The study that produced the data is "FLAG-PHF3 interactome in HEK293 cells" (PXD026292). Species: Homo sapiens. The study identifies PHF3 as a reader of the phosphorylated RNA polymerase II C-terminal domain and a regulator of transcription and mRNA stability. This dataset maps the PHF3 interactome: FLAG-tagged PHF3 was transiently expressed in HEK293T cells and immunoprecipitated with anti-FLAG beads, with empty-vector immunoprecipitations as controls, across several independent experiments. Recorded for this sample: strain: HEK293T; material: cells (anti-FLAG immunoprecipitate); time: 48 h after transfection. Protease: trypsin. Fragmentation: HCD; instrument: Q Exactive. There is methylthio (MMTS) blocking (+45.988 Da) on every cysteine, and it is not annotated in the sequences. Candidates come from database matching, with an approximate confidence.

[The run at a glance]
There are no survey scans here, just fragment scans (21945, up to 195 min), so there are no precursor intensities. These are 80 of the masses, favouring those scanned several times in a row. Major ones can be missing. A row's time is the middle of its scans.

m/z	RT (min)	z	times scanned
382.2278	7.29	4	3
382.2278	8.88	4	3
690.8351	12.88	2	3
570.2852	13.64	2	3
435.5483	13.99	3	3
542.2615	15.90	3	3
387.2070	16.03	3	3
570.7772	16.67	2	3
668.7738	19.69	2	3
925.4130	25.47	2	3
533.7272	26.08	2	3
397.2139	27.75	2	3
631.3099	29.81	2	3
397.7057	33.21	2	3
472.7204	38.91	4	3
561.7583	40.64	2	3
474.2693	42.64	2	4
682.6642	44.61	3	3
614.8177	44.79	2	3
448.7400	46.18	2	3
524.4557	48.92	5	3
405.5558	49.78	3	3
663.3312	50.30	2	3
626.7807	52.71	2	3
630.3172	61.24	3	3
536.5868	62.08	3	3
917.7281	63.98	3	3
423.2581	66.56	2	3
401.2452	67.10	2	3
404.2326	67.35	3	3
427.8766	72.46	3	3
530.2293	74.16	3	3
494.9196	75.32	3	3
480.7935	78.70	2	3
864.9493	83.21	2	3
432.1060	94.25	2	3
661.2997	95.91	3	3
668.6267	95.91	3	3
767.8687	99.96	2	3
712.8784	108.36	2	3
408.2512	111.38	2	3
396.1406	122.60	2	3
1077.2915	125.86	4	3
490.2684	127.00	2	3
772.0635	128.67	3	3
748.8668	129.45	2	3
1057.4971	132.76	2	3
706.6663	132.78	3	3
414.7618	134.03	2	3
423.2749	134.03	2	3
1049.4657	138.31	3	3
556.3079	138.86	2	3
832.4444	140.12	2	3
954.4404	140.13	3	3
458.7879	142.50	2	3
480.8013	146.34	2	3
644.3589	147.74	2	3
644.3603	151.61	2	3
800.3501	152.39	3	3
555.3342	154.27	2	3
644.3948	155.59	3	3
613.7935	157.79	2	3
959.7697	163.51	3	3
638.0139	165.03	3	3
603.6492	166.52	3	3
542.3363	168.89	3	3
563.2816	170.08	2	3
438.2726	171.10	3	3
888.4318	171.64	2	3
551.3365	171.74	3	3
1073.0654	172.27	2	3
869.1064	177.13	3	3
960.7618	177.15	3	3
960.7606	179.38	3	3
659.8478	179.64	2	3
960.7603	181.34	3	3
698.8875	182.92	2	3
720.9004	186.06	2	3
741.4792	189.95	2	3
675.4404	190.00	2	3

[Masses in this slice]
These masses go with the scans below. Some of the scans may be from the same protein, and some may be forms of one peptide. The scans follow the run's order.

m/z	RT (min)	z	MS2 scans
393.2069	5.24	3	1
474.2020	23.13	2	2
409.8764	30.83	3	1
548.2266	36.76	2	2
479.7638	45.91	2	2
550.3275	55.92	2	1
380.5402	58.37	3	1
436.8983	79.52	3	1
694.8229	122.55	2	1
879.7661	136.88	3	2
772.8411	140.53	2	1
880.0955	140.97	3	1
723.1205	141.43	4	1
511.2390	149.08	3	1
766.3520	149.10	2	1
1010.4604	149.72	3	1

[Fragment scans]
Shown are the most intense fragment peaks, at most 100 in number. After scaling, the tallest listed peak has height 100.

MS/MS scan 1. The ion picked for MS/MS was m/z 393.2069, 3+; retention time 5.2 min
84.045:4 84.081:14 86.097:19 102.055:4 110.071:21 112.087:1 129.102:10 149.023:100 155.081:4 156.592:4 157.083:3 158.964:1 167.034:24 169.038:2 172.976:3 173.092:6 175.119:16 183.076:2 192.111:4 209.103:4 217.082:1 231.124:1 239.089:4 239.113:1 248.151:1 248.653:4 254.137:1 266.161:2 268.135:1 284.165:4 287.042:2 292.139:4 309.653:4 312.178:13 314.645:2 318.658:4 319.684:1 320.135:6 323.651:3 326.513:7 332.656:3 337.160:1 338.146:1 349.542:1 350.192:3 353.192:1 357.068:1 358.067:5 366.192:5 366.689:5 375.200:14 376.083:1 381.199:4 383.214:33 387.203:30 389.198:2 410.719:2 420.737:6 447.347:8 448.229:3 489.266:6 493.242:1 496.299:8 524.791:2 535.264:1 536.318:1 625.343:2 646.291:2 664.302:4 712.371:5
Peak identities: none made
First choice: unidentified

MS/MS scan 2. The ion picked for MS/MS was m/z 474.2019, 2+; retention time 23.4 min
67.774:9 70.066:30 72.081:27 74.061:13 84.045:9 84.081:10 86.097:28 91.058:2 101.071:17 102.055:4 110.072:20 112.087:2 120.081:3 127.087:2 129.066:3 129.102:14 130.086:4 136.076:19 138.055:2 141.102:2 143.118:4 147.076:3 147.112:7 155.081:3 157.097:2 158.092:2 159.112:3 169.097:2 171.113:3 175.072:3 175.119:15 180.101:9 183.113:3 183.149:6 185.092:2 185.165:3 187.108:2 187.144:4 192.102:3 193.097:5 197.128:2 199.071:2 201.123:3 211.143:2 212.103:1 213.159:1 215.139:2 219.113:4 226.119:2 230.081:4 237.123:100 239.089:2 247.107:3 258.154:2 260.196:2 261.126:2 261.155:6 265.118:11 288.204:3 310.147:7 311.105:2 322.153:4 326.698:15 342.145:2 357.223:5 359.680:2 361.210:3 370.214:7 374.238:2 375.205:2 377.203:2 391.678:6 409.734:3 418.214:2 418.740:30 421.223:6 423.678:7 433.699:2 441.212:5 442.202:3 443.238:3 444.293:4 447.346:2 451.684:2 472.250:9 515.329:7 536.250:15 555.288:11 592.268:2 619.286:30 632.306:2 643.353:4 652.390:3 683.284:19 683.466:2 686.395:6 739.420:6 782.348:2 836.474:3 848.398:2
Peak identities: 175.119 (y1+ +R) | 322.153 (y2+ +M[Oxidation]) | 421.223 (y3+ +V) | 536.250 (y4+ +D) | 683.284 (y5+ +M[Oxidation]) | 342.145 (y5++) | 423.678 (y6++ +Y) | 265.118 (b2+ +TY) | 158.092 (y1-NH3+) | 258.154 (y2-CH4SO+) | 357.223 (y3-CH4SO+) | 472.250 (y4-CH4SO+) | 619.286 (y5-CH4SO+) | 310.147 (y5-CH4SO++) | 782.348 (y6-CH4SO+) | 391.678 (y6-CH4SO++) | 247.107 (b2-H2O+) | 74.061 (a1+) | 237.123 (a2+) | 442.202 (parent-CH4SO++) | 72.081 (imm. V) | 112.087 (imm. R-NH3) | 136.076 (imm. Y)
First choice: TYM[Oxidation]DVM[Oxidation]R
Confidence: 99%
Protein: Splicing factor 3B subunit 1 (SF3B1, O75533)

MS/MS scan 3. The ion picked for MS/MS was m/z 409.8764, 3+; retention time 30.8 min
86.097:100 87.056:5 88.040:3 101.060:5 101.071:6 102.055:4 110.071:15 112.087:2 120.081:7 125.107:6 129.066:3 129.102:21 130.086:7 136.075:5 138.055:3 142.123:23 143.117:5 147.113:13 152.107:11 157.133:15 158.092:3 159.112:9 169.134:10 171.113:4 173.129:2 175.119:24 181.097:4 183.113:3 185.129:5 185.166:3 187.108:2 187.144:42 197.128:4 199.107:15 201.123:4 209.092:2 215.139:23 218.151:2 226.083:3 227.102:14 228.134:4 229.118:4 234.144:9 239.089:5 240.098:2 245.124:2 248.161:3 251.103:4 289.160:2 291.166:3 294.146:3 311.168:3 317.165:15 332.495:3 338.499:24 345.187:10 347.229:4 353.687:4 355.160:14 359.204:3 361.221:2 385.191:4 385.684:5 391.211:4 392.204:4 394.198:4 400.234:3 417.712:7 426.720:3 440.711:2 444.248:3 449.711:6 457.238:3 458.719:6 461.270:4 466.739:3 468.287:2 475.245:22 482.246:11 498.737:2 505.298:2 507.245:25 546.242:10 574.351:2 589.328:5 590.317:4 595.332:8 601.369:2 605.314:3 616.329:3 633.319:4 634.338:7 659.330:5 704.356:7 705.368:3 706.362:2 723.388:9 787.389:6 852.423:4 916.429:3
Peak identities: 175.119 (y1+ +R) | 546.242 (y4+ +HSM[Oxidation]) | 659.330 (y5+ +L) | 787.389 (y6+ +Q) | 394.198 (y6++) | 916.429 (y7+ +E) | 458.719 (y7++) | 507.245 (y8++ +P) | 338.499 (y8+++) | 215.139 (b2+ +LT) | 158.092 (y1-NH3+) | 345.187 (y3-CH4SO+) | 482.246 (y4-CH4SO+) | 595.332 (y5-CH4SO+) | 723.388 (y6-CH4SO+) | 385.191 (y6-H2O++) | 385.684 (y6-NH3++) | 426.720 (y7-CH4SO++) | 449.711 (y7-H2O++) | 475.245 (y8-CH4SO++) | 498.737 (y8-NH3++) | 197.128 (b2-H2O+) | 187.144 (a2+) | 355.160 (int(PEQ)) | 86.097 (imm. L/I) | 101.071 (imm. Q) | 102.055 (imm. E) | 110.071 (imm. H) | 112.087 (imm. R-NH3)
First choice: LTPEQLHSM[Oxidation]R
Confidence: 99%
Protein: Cytochrome c oxidase assembly factor 3 homolog, mitochondrial (COA3, Q9Y2R0)

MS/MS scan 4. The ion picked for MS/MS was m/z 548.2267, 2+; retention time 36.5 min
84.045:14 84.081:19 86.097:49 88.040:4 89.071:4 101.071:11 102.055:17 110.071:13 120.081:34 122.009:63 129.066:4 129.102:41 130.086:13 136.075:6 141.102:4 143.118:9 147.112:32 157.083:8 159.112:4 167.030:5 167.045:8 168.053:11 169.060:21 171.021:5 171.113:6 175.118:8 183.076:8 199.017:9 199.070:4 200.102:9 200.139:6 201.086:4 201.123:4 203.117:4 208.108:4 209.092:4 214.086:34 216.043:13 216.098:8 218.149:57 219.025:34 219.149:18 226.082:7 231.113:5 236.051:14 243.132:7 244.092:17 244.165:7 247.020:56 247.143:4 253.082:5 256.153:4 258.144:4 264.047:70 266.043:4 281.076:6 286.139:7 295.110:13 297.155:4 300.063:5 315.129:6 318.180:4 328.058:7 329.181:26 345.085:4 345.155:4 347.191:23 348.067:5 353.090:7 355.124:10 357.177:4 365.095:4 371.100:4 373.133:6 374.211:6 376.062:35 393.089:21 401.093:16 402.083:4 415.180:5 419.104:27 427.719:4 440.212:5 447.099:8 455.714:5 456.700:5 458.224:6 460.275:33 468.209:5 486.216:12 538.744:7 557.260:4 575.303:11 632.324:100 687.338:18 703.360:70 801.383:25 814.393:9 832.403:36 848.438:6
Peak identities: 147.112 (y1+ +K) | 218.149 (y2+ +A) | 347.191 (y3+ +E) | 460.275 (y4+ +I) | 575.303 (y5+ +D) | 632.324 (y6+ +G) | 703.360 (y7+ +A) | 832.403 (y8+ +E) | 264.047 (b2+ +CN) | 393.089 (b3+ +E) | 129.102 (y1-H2O+) | 130.086 (y1-NH3+) | 200.139 (y2-H2O+) | 201.123 (y2-NH3+) | 329.181 (y3-H2O+) | 814.393 (y8-H2O+) | 247.020 (b2-NH3+) | 376.062 (b3-NH3+) | 447.099 (b4-NH3+) | 122.009 (a1+) | 236.051 (a2+) | 365.095 (a3+) | 101.071 (int(AG-CO)) | 129.066 (int(AG)) | 183.076 (int(EA-H2O)) | 201.086 (int(EA)) | 216.098 (int(NE-CO)) | 226.082 (int(NE-H2O)) | 243.132 (int(IE)) | 244.092 (int(NE)) | 286.139 (int(GDI)) | 315.129 (int(NEA)) | 357.177 (int(AGDI)) | 373.133 (int(EAGD)) | 415.180 (int(GDIE)) | 84.045 (imm. E-H2O) | 84.081 (imm. K-NH3) | 86.097 (imm. L/I) | 88.040 (imm. D) | 102.055 (imm. E)
First choice: CNEAGDIEAK
Confidence: 99%
Protein: Protein FRG1 (FRG1, Q14331)

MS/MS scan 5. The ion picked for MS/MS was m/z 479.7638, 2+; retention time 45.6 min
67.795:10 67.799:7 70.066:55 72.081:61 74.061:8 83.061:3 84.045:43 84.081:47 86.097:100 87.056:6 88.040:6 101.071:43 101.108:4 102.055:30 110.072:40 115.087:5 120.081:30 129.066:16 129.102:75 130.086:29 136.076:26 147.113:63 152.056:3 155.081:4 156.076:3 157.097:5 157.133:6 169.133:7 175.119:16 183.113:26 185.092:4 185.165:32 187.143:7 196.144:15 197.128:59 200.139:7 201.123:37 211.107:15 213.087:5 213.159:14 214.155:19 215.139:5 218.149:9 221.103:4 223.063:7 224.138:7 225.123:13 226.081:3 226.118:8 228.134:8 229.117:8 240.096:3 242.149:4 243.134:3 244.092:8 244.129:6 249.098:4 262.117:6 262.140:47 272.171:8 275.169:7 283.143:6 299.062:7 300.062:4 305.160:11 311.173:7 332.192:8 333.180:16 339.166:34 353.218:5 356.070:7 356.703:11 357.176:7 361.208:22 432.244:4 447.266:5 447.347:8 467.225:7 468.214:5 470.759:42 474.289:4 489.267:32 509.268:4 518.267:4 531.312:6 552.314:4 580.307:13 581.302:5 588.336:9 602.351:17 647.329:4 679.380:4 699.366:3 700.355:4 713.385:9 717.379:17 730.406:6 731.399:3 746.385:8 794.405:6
Peak identities: 147.113 (y1+ +K) | 262.140 (y2+ +D) | 333.180 (y3+ +A) | 432.244 (y4+ +V) | 489.267 (y5+ +G) | 602.351 (y6+ +L) | 730.406 (y7+ +Q) | 229.117 (b2+ +EV) | 357.176 (b3+ +Q) | 129.102 (y1-H2O+) | 130.086 (y1-NH3+) | 244.129 (y2-H2O+) | 713.385 (y7-NH3+) | 356.703 (y7-H2O++) | 211.107 (b2-H2O+) | 339.166 (b3-H2O+) | 509.268 (b5-H2O+) | 679.380 (b7-H2O+) | 794.405 (b8-H2O+) | 102.055 (a1+) | 201.123 (a2+) | 470.759 (parent-H2O++) | 228.134 (int(GVA)) | 72.081 (imm. V) | 84.045 (imm. E-H2O) | 84.081 (imm. K-NH3) | 86.097 (imm. L/I) | 88.040 (imm. D) | 101.071 (imm. Q) | 101.108 (imm. K)
First choice: EVQLGVADK
Confidence: 99%
Protein: RNA-binding motif protein, X-linked 2 (RBMX2, Q9Y388)

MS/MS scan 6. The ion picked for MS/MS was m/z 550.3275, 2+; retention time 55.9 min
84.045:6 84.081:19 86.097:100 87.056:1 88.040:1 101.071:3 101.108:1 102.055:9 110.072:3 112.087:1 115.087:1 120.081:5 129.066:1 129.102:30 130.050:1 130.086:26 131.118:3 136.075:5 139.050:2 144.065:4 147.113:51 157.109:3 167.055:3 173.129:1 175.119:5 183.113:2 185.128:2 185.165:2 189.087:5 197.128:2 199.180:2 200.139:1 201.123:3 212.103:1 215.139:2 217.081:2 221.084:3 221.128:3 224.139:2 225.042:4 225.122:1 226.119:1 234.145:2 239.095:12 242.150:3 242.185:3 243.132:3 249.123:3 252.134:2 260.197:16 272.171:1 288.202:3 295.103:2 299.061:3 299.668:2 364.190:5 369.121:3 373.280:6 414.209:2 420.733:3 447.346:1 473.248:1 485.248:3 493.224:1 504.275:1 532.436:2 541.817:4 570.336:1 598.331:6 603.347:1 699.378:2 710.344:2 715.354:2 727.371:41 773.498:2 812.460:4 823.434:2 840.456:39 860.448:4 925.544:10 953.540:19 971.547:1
Peak identities: 147.113 (y1+ +K) | 260.197 (y2+ +L) | 373.280 (y3+ +I) | 598.331 (b5+) | 299.668 (b5++) | 727.371 (b6+ +E) | 364.190 (b6++) | 840.456 (b7+ +I) | 420.733 (b7++) | 953.540 (b8+ +L) | 129.102 (y1-H2O+) | 130.086 (y1-NH3+) | 242.185 (y2-H2O+) | 710.344 (b6-NH3+) | 823.434 (b7-NH3+) | 102.055 (a1+) | 570.336 (a5+) | 699.378 (a6+) | 812.460 (a7+) | 925.544 (a8+) | 541.817 (parent-NH3++) | 215.139 (int(EI-CO)) | 225.122 (int(EI-H2O)) | 242.150 (int(QL)) | 243.132 (int(EI)) | 84.045 (imm. E-H2O) | 84.081 (imm. K-NH3) | 86.097 (imm. L/I) | 101.071 (imm. Q) | 101.108 (imm. K) | 112.087 (imm. R-NH3)
First choice: EQLRAEILK
Confidence: 85%
Protein: Nucleosome-remodeling factor subunit BPTF (BPTF, Q12830)

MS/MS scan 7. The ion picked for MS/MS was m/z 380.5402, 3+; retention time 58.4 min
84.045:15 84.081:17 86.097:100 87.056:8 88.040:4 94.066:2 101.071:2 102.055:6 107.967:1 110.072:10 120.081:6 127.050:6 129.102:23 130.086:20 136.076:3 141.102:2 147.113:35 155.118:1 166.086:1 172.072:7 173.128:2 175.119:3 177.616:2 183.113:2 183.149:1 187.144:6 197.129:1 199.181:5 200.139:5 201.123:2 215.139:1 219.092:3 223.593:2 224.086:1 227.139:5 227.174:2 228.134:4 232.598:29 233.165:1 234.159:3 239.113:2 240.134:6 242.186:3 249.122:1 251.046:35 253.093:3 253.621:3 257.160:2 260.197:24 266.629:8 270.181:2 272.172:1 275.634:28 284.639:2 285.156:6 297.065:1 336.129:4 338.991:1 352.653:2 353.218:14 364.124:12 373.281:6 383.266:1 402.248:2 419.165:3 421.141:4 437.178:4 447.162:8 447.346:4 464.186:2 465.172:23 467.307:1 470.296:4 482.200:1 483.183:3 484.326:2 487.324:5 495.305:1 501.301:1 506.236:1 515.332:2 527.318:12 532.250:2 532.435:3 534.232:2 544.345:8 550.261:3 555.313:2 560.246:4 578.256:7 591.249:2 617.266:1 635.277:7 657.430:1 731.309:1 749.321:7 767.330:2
Peak identities: 147.113 (y1+ +K) | 260.197 (y2+ +I) | 373.281 (y3+ +I) | 187.144 (y3++) | 487.324 (y4+ +N) | 544.345 (y5+ +G) | 657.430 (y6+ +L) | 483.183 (b4+) | 767.330 (b7+ +LGN) | 129.102 (y1-H2O+) | 130.086 (y1-NH3+) | 242.186 (y2-H2O+) | 470.296 (y4-NH3+) | 527.318 (y5-NH3+) | 364.124 (b3-H2O+) | 465.172 (b4-H2O+) | 578.256 (b5-H2O+) | 635.277 (b6-H2O+) | 749.321 (b7-H2O+) | 102.055 (a1+) | 172.072 (int(GN)) | 197.129 (int(TL-H2O)) | 199.181 (int(II-CO)) | 200.139 (int(NI-CO)) | 215.139 (int(TL)) | 227.174 (int(II)) | 228.134 (int(NI)) | 239.113 (int(HT)) | 253.093 (int(DH)) | 285.156 (int(LGN)) | 84.045 (imm. E-H2O) | 84.081 (imm. K-NH3) | 86.097 (imm. L/I) | 87.056 (imm. N) | 88.040 (imm. D) | 110.072 (imm. H)
First choice: EDHTLGNIIK
Confidence: 99%
Protein: DNA-directed RNA polymerase II subunit RPB11-b2 (POLR2J3, Q9H1A7) (or a close relative)

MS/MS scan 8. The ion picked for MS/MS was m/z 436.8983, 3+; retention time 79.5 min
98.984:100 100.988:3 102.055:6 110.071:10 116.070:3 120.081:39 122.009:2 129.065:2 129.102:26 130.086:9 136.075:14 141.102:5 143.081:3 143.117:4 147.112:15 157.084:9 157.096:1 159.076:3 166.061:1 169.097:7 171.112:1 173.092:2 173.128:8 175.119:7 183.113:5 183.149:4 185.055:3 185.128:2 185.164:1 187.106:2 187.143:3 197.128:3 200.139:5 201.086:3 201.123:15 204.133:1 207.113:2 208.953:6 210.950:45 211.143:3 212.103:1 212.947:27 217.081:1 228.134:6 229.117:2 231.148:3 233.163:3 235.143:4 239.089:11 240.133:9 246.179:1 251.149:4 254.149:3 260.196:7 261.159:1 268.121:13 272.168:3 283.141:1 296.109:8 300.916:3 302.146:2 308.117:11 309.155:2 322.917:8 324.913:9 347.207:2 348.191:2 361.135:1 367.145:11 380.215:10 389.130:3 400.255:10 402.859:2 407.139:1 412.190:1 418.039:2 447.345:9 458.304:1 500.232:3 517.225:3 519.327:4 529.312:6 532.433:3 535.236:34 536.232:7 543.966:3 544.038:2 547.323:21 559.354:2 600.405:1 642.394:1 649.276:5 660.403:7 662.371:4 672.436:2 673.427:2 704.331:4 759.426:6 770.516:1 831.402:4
Peak identities: 147.112 (y1+ +K) | 296.109 (y2+ +C) | 367.145 (y3+ +A) | 535.236 (y5+ +PA) | 268.121 (y5++) | 649.276 (y6+ +N) | 200.139 (b2+ +KA) | 400.255 (b4+ +TV) | 547.323 (b5+ +F) | 660.403 (b6+ +L) | 129.102 (y1-H2O+) | 130.086 (y1-NH3+) | 183.113 (b2-NH3+) | 529.312 (b5-H2O+) | 642.394 (b6-H2O+) | 519.327 (a5+) | 240.133 (int(PAA)) | 283.141 (int(NPA)) | 348.191 (int(TVF)) | 389.130 (int(PAAC)) | 120.081 (imm. F)
First choice: KATVFLNPAACK
Confidence: 99%
Protein: Acylglycerol kinase, mitochondrial (AGK, Q53H12)

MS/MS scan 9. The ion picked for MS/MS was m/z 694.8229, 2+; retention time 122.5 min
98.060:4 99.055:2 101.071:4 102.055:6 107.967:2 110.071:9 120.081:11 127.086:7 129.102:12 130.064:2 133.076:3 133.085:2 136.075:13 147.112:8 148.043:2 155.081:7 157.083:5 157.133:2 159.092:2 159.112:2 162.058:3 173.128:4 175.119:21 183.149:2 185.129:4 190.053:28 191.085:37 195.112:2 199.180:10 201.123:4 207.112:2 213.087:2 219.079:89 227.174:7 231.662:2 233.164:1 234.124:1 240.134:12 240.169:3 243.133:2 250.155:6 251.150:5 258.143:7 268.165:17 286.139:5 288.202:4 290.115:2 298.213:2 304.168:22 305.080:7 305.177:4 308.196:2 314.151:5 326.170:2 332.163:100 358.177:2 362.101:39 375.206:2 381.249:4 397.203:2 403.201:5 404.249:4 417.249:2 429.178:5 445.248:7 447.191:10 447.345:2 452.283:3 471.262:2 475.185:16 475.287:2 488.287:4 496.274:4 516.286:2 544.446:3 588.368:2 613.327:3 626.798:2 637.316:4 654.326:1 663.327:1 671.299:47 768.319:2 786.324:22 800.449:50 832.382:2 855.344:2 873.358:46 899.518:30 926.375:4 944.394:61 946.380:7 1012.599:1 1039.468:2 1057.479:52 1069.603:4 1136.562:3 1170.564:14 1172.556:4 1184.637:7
Peak identities: 175.119 (y1+ +R) | 288.202 (y2+ +I) | 671.299 (y5+ +SCF) | 786.324 (y6+ +N[Deamidated]) | 873.358 (y7+ +S) | 944.394 (y8+ +A) | 1057.479 (y9+ +L) | 1170.564 (y10+ +L) | 219.079 (b2+ +M[Oxidation]A) | 332.163 (b3+ +L) | 445.248 (b4+ +L) | 516.286 (b5+ +A) | 768.319 (y6-H2O+) | 855.344 (y7-H2O+) | 1039.468 (y9-H2O+) | 155.081 (b2-CH4SO+) | 268.165 (b3-CH4SO+) | 314.151 (b3-H2O+) | 381.249 (b4-CH4SO+) | 452.283 (b5-CH4SO+) | 191.085 (a2+) | 304.168 (a3+) | 417.249 (a4+) | 488.287 (a5+) | 157.133 (int(AL-CO)) | 185.129 (int(AL)) | 199.180 (int(LL-CO)) | 227.174 (int(LL)) | 298.213 (int(ALL)) | 120.081 (imm. F)
First choice: M[Oxidation]ALLASN[Deamidated]SCFIR
Confidence: 99%
Protein: Protein FRG1 (FRG1, Q14331)

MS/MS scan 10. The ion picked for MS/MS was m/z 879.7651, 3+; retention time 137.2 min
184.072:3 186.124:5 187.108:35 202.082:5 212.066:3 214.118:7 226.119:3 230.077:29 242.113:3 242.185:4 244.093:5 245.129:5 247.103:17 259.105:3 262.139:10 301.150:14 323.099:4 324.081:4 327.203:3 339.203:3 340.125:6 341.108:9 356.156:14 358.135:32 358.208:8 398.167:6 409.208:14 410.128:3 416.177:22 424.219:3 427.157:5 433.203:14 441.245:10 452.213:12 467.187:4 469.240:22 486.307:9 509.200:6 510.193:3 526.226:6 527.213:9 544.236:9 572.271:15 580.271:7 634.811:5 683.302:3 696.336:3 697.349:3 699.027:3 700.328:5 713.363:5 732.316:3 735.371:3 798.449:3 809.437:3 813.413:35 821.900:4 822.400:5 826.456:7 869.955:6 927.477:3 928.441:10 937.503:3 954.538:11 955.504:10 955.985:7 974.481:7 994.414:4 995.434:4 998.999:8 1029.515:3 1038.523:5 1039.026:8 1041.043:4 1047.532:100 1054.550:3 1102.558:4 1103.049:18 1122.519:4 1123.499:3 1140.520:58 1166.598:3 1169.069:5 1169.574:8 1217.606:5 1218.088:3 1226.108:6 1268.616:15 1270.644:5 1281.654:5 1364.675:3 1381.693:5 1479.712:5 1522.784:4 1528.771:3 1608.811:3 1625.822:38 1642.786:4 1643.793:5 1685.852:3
Peak identities: 262.139 (y2+ +DK) | 409.208 (y3+ +F) | 572.271 (y4+ +Y) | 700.328 (y5+ +Q) | 813.413 (y6+ +I) | 928.441 (y7+ +D) | 1140.520 (y9+ +PD) | 1268.616 (y10+ +K) | 634.811 (y10++) | 1381.693 (y11+ +L) | 1528.771 (y12+ +F) | 1625.822 (y13+ +P) | 869.955 (y14++ +L) | 998.999 (y17++ +SGN) | 1047.532 (y18++ +P) | 1169.069 (y20++ +DQ) | 187.108 (b2+ +SV) | 301.150 (b3+ +N) | 416.177 (b4+ +D) | 544.236 (b5+ +Q) | 683.302 (y5-NH3+) | 1122.519 (y9-H2O+) | 1123.499 (y9-NH3+) | 1364.675 (y11-NH3+) | 1038.523 (y18-H2O++) | 1039.026 (y18-NH3++) | 1102.558 (y19-H2O++) | 1103.049 (y19-NH3++) | 398.167 (b4-H2O+) | 526.226 (b5-H2O+) | 527.213 (b5-NH3+) | 995.434 (b10-NH3+) | 186.124 (int(VN-CO)) | 202.082 (int(ND-CO)) | 214.118 (int(VN)) | 226.119 (int(QP)) | 230.077 (int(ND)) | 242.113 (int(PSG)) | 242.185 (int(LK)) | 244.093 (int(DQ)) | 245.129 (int(PF)) | 259.105 (int(SGN)) | 356.156 (int(PSGN)) | 358.135 (int(NDQ)) | 469.240 (int(PSGNL)) | 486.307 (int(PFLK)) | 732.316 (int(PDDIQY)) | 1169.574 (y20++ isotope)
First choice: SVNDQPSGNLPFLKPDDIQYFDK
Confidence: 99%
Protein: Splicing factor 3B subunit 1 (SF3B1, O75533)

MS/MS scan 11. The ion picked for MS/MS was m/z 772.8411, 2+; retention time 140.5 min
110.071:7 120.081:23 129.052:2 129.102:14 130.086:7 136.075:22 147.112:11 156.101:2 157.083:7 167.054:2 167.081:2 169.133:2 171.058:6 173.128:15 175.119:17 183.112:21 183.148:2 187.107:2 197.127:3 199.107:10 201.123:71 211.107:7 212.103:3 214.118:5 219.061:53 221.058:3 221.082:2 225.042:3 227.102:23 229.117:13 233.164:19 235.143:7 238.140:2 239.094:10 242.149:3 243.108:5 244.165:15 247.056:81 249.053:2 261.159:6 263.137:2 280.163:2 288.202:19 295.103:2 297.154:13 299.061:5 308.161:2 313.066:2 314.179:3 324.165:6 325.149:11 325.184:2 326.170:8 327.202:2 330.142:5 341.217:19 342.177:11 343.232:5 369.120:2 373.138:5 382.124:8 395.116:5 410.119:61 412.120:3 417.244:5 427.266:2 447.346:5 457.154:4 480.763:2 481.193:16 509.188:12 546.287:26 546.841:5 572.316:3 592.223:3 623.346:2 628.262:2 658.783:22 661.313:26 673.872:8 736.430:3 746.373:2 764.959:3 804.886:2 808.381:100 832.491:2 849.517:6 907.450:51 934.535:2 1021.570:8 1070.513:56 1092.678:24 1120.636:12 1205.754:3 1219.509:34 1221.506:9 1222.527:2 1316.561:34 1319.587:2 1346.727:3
Peak identities: 175.119 (y1+ +R) | 288.202 (y2+ +L) | 417.244 (y3+ +E) | 546.287 (y4+ +E) | 661.313 (y5+ +D) | 808.381 (y6+ +F) | 907.450 (y7+ +V) | 1070.513 (y8+ +Y) | 1219.509 (y9+ +C) | 1316.561 (y10+ +P) | 658.783 (y10++) | 229.117 (b2+ +EV) | 326.170 (b3+ +P) | 211.107 (b2-H2O+) | 308.161 (b3-H2O+) | 457.154 (b4-H2O+) | 201.123 (a2+) | 169.133 (int(VP-CO)) | 197.127 (int(VP)) | 219.061 (int(PC-CO)) | 235.143 (int(YV-CO)) | 247.056 (int(PC)) | 263.137 (int(YV)) | 313.066 (int(CY)) | 410.119 (int(PCY)) | 509.188 (int(VPCY)) | 120.081 (imm. F) | 136.075 (imm. Y)
First choice: EVPCYVFDEELR
Confidence: 99%
Protein: Cation-independent mannose-6-phosphate receptor (IGF2R, P11717)

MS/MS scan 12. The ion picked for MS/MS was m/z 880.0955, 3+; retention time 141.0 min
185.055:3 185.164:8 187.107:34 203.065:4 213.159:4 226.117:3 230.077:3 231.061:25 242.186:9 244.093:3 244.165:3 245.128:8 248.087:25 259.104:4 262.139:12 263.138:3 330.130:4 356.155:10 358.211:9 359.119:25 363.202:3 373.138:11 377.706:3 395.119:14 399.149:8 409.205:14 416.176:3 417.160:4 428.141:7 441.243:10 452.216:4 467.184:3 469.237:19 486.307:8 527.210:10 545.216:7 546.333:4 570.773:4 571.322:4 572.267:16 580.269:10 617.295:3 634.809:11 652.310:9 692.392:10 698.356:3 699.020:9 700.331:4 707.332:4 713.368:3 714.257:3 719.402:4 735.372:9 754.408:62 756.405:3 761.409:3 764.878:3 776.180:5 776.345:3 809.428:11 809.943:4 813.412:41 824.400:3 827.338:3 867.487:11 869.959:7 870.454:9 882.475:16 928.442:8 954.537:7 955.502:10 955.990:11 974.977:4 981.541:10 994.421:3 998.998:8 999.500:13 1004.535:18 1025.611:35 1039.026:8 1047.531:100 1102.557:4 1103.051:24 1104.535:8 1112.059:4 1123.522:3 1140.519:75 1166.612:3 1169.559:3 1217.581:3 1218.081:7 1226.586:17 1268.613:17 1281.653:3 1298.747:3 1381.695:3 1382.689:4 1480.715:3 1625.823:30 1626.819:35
Compared with scan 10, this peptide measures about 0.99 Da heavier. Recurring here: that scan's y9+, y10+, y10++, y11+, y13+, y14++, y17++ and y18++. Shifted by that mass: scan 10's b4+ to 417.160, b5+ to 545.216.
Peak identities: 262.139 (y2+ +DK) | 409.205 (y3+ +F) | 572.267 (y4+ +Y) | 700.331 (y5+ +Q) | 813.412 (y6+ +I) | 928.442 (y7+ +D) | 1140.519 (y9+ +PD) | 570.773 (y9++) | 1268.613 (y10+ +K) | 634.809 (y10++) | 1381.695 (y11+ +L) | 764.878 (y12++ +F) | 1625.823 (y13+ +P) | 869.959 (y14++ +L) | 955.502 (y16++ +GN) | 998.998 (y17++ +S) | 1047.531 (y18++ +P) | 1226.586 (y21++ +N[Deamidated]DQ) | 187.107 (b2+ +SV) | 417.160 (b4+ +N[Deamidated]D) | 545.216 (b5+ +Q) | 1039.026 (y18-NH3++) | 1102.557 (y19-H2O++) | 1103.051 (y19-NH3++) | 1217.581 (y21-H2O++) | 1218.081 (y21-NH3++) | 399.149 (b4-H2O+) | 527.210 (b5-H2O+) | 1480.715 (b14-H2O+) | 203.065 (int(N[Deamidated]D-CO)) | 226.117 (int(QP)) | 231.061 (int(N[Deamidated]D)) | 242.186 (int(LK)) | 244.093 (int(DQ)) | 245.128 (int(PF)) | 259.104 (int(SGN)) | 330.130 (int(VN[Deamidated]D)) | 356.155 (int(PSGN)) | 358.211 (int(LPF)) | 359.119 (int(N[Deamidated]DQ)) | 469.237 (int(PSGNL)) | 486.307 (int(PFLK)) | 870.454 (y14++ isotope) | 999.500 (y17++ isotope) | 1382.689 (y11+ isotope) | 1626.819 (y13+ isotope)
First choice: SVN[Deamidated]DQPSGNLPFLKPDDIQYFDK
Confidence: 50%
Competing matches: SVNDQ[Deamidated]PSGNLPFLKPDDIQYFDK 45%
Protein: Splicing factor 3B subunit 1 (SF3B1, O75533)

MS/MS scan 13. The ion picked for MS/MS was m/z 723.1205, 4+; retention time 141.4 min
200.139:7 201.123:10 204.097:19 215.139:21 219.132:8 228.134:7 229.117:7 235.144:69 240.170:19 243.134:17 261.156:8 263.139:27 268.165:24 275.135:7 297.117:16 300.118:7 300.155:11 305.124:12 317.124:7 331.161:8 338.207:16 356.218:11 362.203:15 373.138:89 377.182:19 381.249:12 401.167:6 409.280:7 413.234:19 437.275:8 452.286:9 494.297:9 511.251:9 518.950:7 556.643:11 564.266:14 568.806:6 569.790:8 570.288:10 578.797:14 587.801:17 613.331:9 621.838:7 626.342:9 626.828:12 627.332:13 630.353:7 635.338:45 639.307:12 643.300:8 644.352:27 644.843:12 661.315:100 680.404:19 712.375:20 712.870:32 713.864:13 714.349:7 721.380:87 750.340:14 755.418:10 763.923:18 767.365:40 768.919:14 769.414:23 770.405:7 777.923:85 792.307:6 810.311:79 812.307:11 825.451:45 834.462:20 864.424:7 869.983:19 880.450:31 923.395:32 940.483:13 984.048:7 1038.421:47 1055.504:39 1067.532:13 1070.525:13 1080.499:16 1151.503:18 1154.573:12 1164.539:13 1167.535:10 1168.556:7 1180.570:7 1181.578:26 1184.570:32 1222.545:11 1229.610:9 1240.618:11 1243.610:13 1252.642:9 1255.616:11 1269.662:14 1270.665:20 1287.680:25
Peak identities: 261.156 (y2+ +NK) | 362.203 (y3+ +T) | 564.266 (y5+ +SD) | 661.315 (y6+ +P) | 331.161 (y6++) | 810.311 (y7+ +C) | 923.395 (y8+ +L) | 1038.421 (y9+ +D) | 1151.503 (y10+ +L) | 1222.545 (y11+ +A) | 1252.642 (y24++) | 228.134 (b2+ +QV) | 587.801 (b12++) | 1287.680 (b13+ +I) | 721.380 (b15++ +PG) | 777.923 (b16++ +I) | 518.950 (b16+++) | 834.462 (b17++ +L) | 556.643 (b17+++) | 869.983 (b18++ +A) | 984.048 (b20++ +LD) | 643.300 (y6-H2O+) | 792.307 (y7-H2O+) | 578.797 (b12-H2O++) | 1269.662 (b13-H2O+) | 635.338 (b13-H2O++) | 712.375 (b15-H2O++) | 712.870 (b15-NH3++) | 768.919 (b16-H2O++) | 769.414 (b16-NH3++) | 200.139 (a2+) | 201.123 (int(SI)) | 229.117 (int(LD)) | 268.165 (int(IPG)) | 300.118 (int(PSD)) | 300.155 (int(ALD)) | 381.249 (int(IPGI)) | 401.167 (int(PSDT)) | 452.286 (int(PGILA)) | 1270.665 (b13-H2O+ isotope)
First choice: QVASHVGLHSASIPGILALDLCPSDTNK
Confidence: 99%
Protein: Pre-mRNA-processing factor 19 (PRPF19, Q9UMS4)

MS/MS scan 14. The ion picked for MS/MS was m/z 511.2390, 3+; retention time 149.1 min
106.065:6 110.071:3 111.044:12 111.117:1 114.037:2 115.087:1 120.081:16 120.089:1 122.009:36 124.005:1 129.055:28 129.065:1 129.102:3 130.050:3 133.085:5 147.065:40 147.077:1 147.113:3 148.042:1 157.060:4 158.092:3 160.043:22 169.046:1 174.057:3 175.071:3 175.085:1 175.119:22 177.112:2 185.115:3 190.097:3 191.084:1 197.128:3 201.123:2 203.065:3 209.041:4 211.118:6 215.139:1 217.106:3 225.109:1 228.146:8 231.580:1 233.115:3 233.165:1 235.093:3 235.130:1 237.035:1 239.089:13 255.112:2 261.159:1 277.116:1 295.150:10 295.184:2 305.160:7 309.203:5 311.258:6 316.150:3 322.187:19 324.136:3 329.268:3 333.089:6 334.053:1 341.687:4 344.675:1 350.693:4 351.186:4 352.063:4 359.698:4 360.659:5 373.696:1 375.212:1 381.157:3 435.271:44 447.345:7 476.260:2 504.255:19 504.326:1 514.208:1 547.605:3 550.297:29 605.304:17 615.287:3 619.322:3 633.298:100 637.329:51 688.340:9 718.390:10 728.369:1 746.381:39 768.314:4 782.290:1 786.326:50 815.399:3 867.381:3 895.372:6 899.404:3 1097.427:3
Peak identities: 175.119 (y1+ +R) | 322.187 (y2+ +F) | 435.271 (y3+ +L) | 550.297 (y4+ +D) | 637.329 (y5+ +S) | 786.326 (y6+ +C) | 899.404 (y7+ +L) | 228.146 (b2+ +AR) | 375.212 (b3+ +F) | 504.255 (b4+ +E) | 633.298 (b5+ +E) | 746.381 (b6+ +L) | 373.696 (b6++) | 895.372 (b7+ +C) | 1097.427 (b9+ +SD) | 158.092 (y1-NH3+) | 305.160 (y2-NH3+) | 619.322 (y5-H2O+) | 768.314 (y6-H2O+) | 211.118 (b2-NH3+) | 615.287 (b5-H2O+) | 728.369 (b6-H2O+) | 476.260 (a4+) | 605.304 (a5+) | 718.390 (a6+) | 867.381 (a7+) | 175.071 (int(SD-CO)) | 203.065 (int(SD)) | 209.041 (int(CS-CO)) | 233.165 (int(LF-CO)) | 237.035 (int(CS)) | 261.159 (int(LF)) | 277.116 (int(FE)) | 316.150 (int(SDL)) | 334.053 (int(CSD-H2O)) | 352.063 (int(CSD)) | 120.081 (imm. F)
First choice: ARFEELCSDLFR
Confidence: 99%
Protein: Heat shock 70 kDa protein 1A (HSPA1A, P0DMV8) (or a close relative)

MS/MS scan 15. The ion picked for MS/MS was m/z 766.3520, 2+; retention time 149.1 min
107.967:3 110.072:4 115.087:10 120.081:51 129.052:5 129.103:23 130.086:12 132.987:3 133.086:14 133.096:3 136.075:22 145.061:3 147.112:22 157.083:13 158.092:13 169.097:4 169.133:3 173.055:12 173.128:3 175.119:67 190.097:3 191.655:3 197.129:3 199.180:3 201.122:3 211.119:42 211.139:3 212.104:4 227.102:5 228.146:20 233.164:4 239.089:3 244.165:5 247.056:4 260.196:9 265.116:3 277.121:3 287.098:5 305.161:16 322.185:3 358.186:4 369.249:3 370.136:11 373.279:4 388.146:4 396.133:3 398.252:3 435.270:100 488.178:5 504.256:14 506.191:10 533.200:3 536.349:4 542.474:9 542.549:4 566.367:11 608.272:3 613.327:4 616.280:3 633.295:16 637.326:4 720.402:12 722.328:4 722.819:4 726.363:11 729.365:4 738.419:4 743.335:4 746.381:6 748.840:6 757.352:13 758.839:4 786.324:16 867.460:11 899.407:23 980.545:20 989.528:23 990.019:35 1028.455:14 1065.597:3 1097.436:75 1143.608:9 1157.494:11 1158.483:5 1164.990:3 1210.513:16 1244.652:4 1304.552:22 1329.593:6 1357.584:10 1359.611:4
Same neutral mass as scan 14, at another charge and at about the same time. Recurring here: scan 14's b6+, b9+, y1+, y2+, y3+, y5+, y6+ and y7+.
Peak identities: 175.119 (y1+ +R) | 322.185 (y2+ +F) | 435.270 (y3+ +L) | 637.326 (y5+ +SD) | 786.324 (y6+ +C) | 899.407 (y7+ +L) | 1028.455 (y8+ +E) | 1157.494 (y9+ +E) | 1304.552 (y10+ +F) | 228.146 (b2+ +AR) | 504.256 (b4+ +FE) | 633.295 (b5+ +E) | 746.381 (b6+ +L) | 1097.436 (b9+ +CSD) | 1210.513 (b10+ +L) | 1357.584 (b11+ +F) | 158.092 (y1-NH3+) | 305.161 (y2-NH3+) | 722.328 (y11-NH3++) | 211.119 (b2-NH3+) | 358.186 (b3-NH3+) | 616.280 (b5-NH3+) | 729.365 (b6-NH3+) | 1329.593 (a11+) | 757.352 (parent-H2O++) | 120.081 (imm. F)
First choice: ARFEELCSDLFR
Confidence: 99%
Protein: Heat shock 70 kDa protein 1A (HSPA1A, P0DMV8) (or a close relative)

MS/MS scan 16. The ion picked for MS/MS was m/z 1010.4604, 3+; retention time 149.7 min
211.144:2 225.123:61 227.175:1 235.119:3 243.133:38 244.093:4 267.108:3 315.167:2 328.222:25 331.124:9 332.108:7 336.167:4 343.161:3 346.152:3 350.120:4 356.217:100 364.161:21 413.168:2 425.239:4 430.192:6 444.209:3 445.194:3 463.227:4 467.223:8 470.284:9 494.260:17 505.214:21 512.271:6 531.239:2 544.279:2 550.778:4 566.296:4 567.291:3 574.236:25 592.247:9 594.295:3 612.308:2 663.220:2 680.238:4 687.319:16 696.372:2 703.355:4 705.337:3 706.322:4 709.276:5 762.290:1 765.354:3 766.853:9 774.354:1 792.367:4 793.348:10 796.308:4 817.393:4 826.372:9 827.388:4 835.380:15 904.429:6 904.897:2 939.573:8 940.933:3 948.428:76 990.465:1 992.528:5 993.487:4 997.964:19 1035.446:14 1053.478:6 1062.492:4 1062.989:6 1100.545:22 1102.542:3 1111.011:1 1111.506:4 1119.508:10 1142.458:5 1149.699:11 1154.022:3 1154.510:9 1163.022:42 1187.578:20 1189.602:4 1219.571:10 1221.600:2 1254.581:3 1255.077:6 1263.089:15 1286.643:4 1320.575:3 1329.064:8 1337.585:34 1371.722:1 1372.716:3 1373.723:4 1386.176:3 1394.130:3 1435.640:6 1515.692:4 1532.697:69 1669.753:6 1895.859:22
Peak identities: 467.223 (y3+ +YER) | 566.296 (y4+ +V) | 703.355 (y5+ +H) | 817.393 (y6+ +N) | 904.429 (y7+ +S) | 1100.545 (y9+ +PV) | 550.778 (y9++) | 1187.578 (y10+ +S) | 594.295 (y10++) | 1286.643 (y11+ +V) | 1435.640 (y12+ +C) | 1532.697 (y13+ +P) | 766.853 (y13++) | 1669.753 (y14+ +H) | 835.380 (y14++) | 1895.859 (y16+ +PE) | 948.428 (y16++) | 997.964 (y17++ +V) | 1062.492 (y18++ +E) | 1119.508 (y19++ +N) | 1163.022 (y20++ +S) | 1219.571 (y21++ +I) | 1263.089 (y22++ +S) | 1337.585 (y23++ +C) | 1394.130 (y24++ +I) | 243.133 (b2+ +[Acetyl]-SL) | 356.217 (b3+ +I) | 505.214 (b4+ +C) | 592.247 (b5+ +S) | 705.337 (b6+ +I) | 792.367 (b7+ +S) | 1035.446 (b9+ +NE) | 444.209 (y7-NH3++) | 1515.692 (y13-NH3+) | 826.372 (y14-H2O++) | 1053.478 (y18-H2O++) | 1111.011 (y19-NH3++) | 1154.022 (y20-H2O++) | 1154.510 (y20-NH3++) | 1254.581 (y22-NH3++) | 1329.064 (y23-NH3++) | 225.123 (b2-H2O+) | 574.236 (b5-H2O+) | 687.319 (b6-H2O+) | 774.354 (b7-H2O+) | 328.222 (a3+) | 227.175 (int(LI)) | 235.119 (int(HP)) | 244.093 (int(NE)) | 267.108 (int(EH)) | 315.167 (int(ISN)) | 331.124 (int(SNE)) | 332.108 (int(ICS-H2O)) | 343.161 (int(NEV)) | 346.152 (int(PEH-H2O)) | 350.120 (int(ICS)) | 364.161 (int(PEH)) | 430.192 (int(SNEV)) | 463.227 (int(VPEH)) | 709.276 (int(PEHPCV)) | 1062.989 (y18++ isotope) | 1255.077 (y22-NH3++ isotope)
First choice: [Acetyl]-SLICSISNEVPEHPCVSPVSNHVYER
Confidence: 99%
Protein: Pre-mRNA-processing factor 19 (PRPF19, Q9UMS4)

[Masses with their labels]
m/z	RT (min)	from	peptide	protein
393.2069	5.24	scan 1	not assigned	-
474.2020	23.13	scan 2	TYM[Oxidation]DVM[Oxidation]R	SF3B1
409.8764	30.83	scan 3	LTPEQLHSM[Oxidation]R	COA3
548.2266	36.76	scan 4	CNEAGDIEAK	FRG1
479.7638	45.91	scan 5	EVQLGVADK	RBMX2
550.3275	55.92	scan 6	EQLRAEILK	BPTF
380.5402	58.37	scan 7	EDHTLGNIIK	POLR2J3 (or a close relative)
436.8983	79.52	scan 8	KATVFLNPAACK	AGK
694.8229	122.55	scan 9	M[Oxidation]ALLASN[Deamidated]SCFIR	FRG1
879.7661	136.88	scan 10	SVNDQPSGNLPFLKPDDIQYFDK	SF3B1
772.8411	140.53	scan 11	EVPCYVFDEELR	IGF2R
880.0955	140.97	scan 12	SVN[Deamidated]DQPSGNLPFLKPDDIQYFDK (site uncertain)	SF3B1
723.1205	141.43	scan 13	QVASHVGLHSASIPGILALDLCPSDTNK	PRPF19
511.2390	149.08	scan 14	ARFEELCSDLFR	HSPA1A (or a close relative)
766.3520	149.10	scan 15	ARFEELCSDLFR	HSPA1A (or a close relative)
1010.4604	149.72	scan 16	[Acetyl]-SLICSISNEVPEHPCVSPVSNHVYER	PRPF19

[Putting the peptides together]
- Scans 2, 10 and 12: 2 peptides of Splicing factor 3B subunit 1 (SF3B1, O75533). These scans cover residues 151-157 and 455-477 of its 1304 residues.
- Scans 4 and 9: 2 peptides of Protein FRG1 (FRG1, Q14331). These scans cover residues 147-168 of its 258 residues.
- Scans 13 and 16: 2 peptides of Pre-mRNA-processing factor 19 (PRPF19, Q9UMS4). These scans cover residues 2-27 and 209-236 of its 504 residues.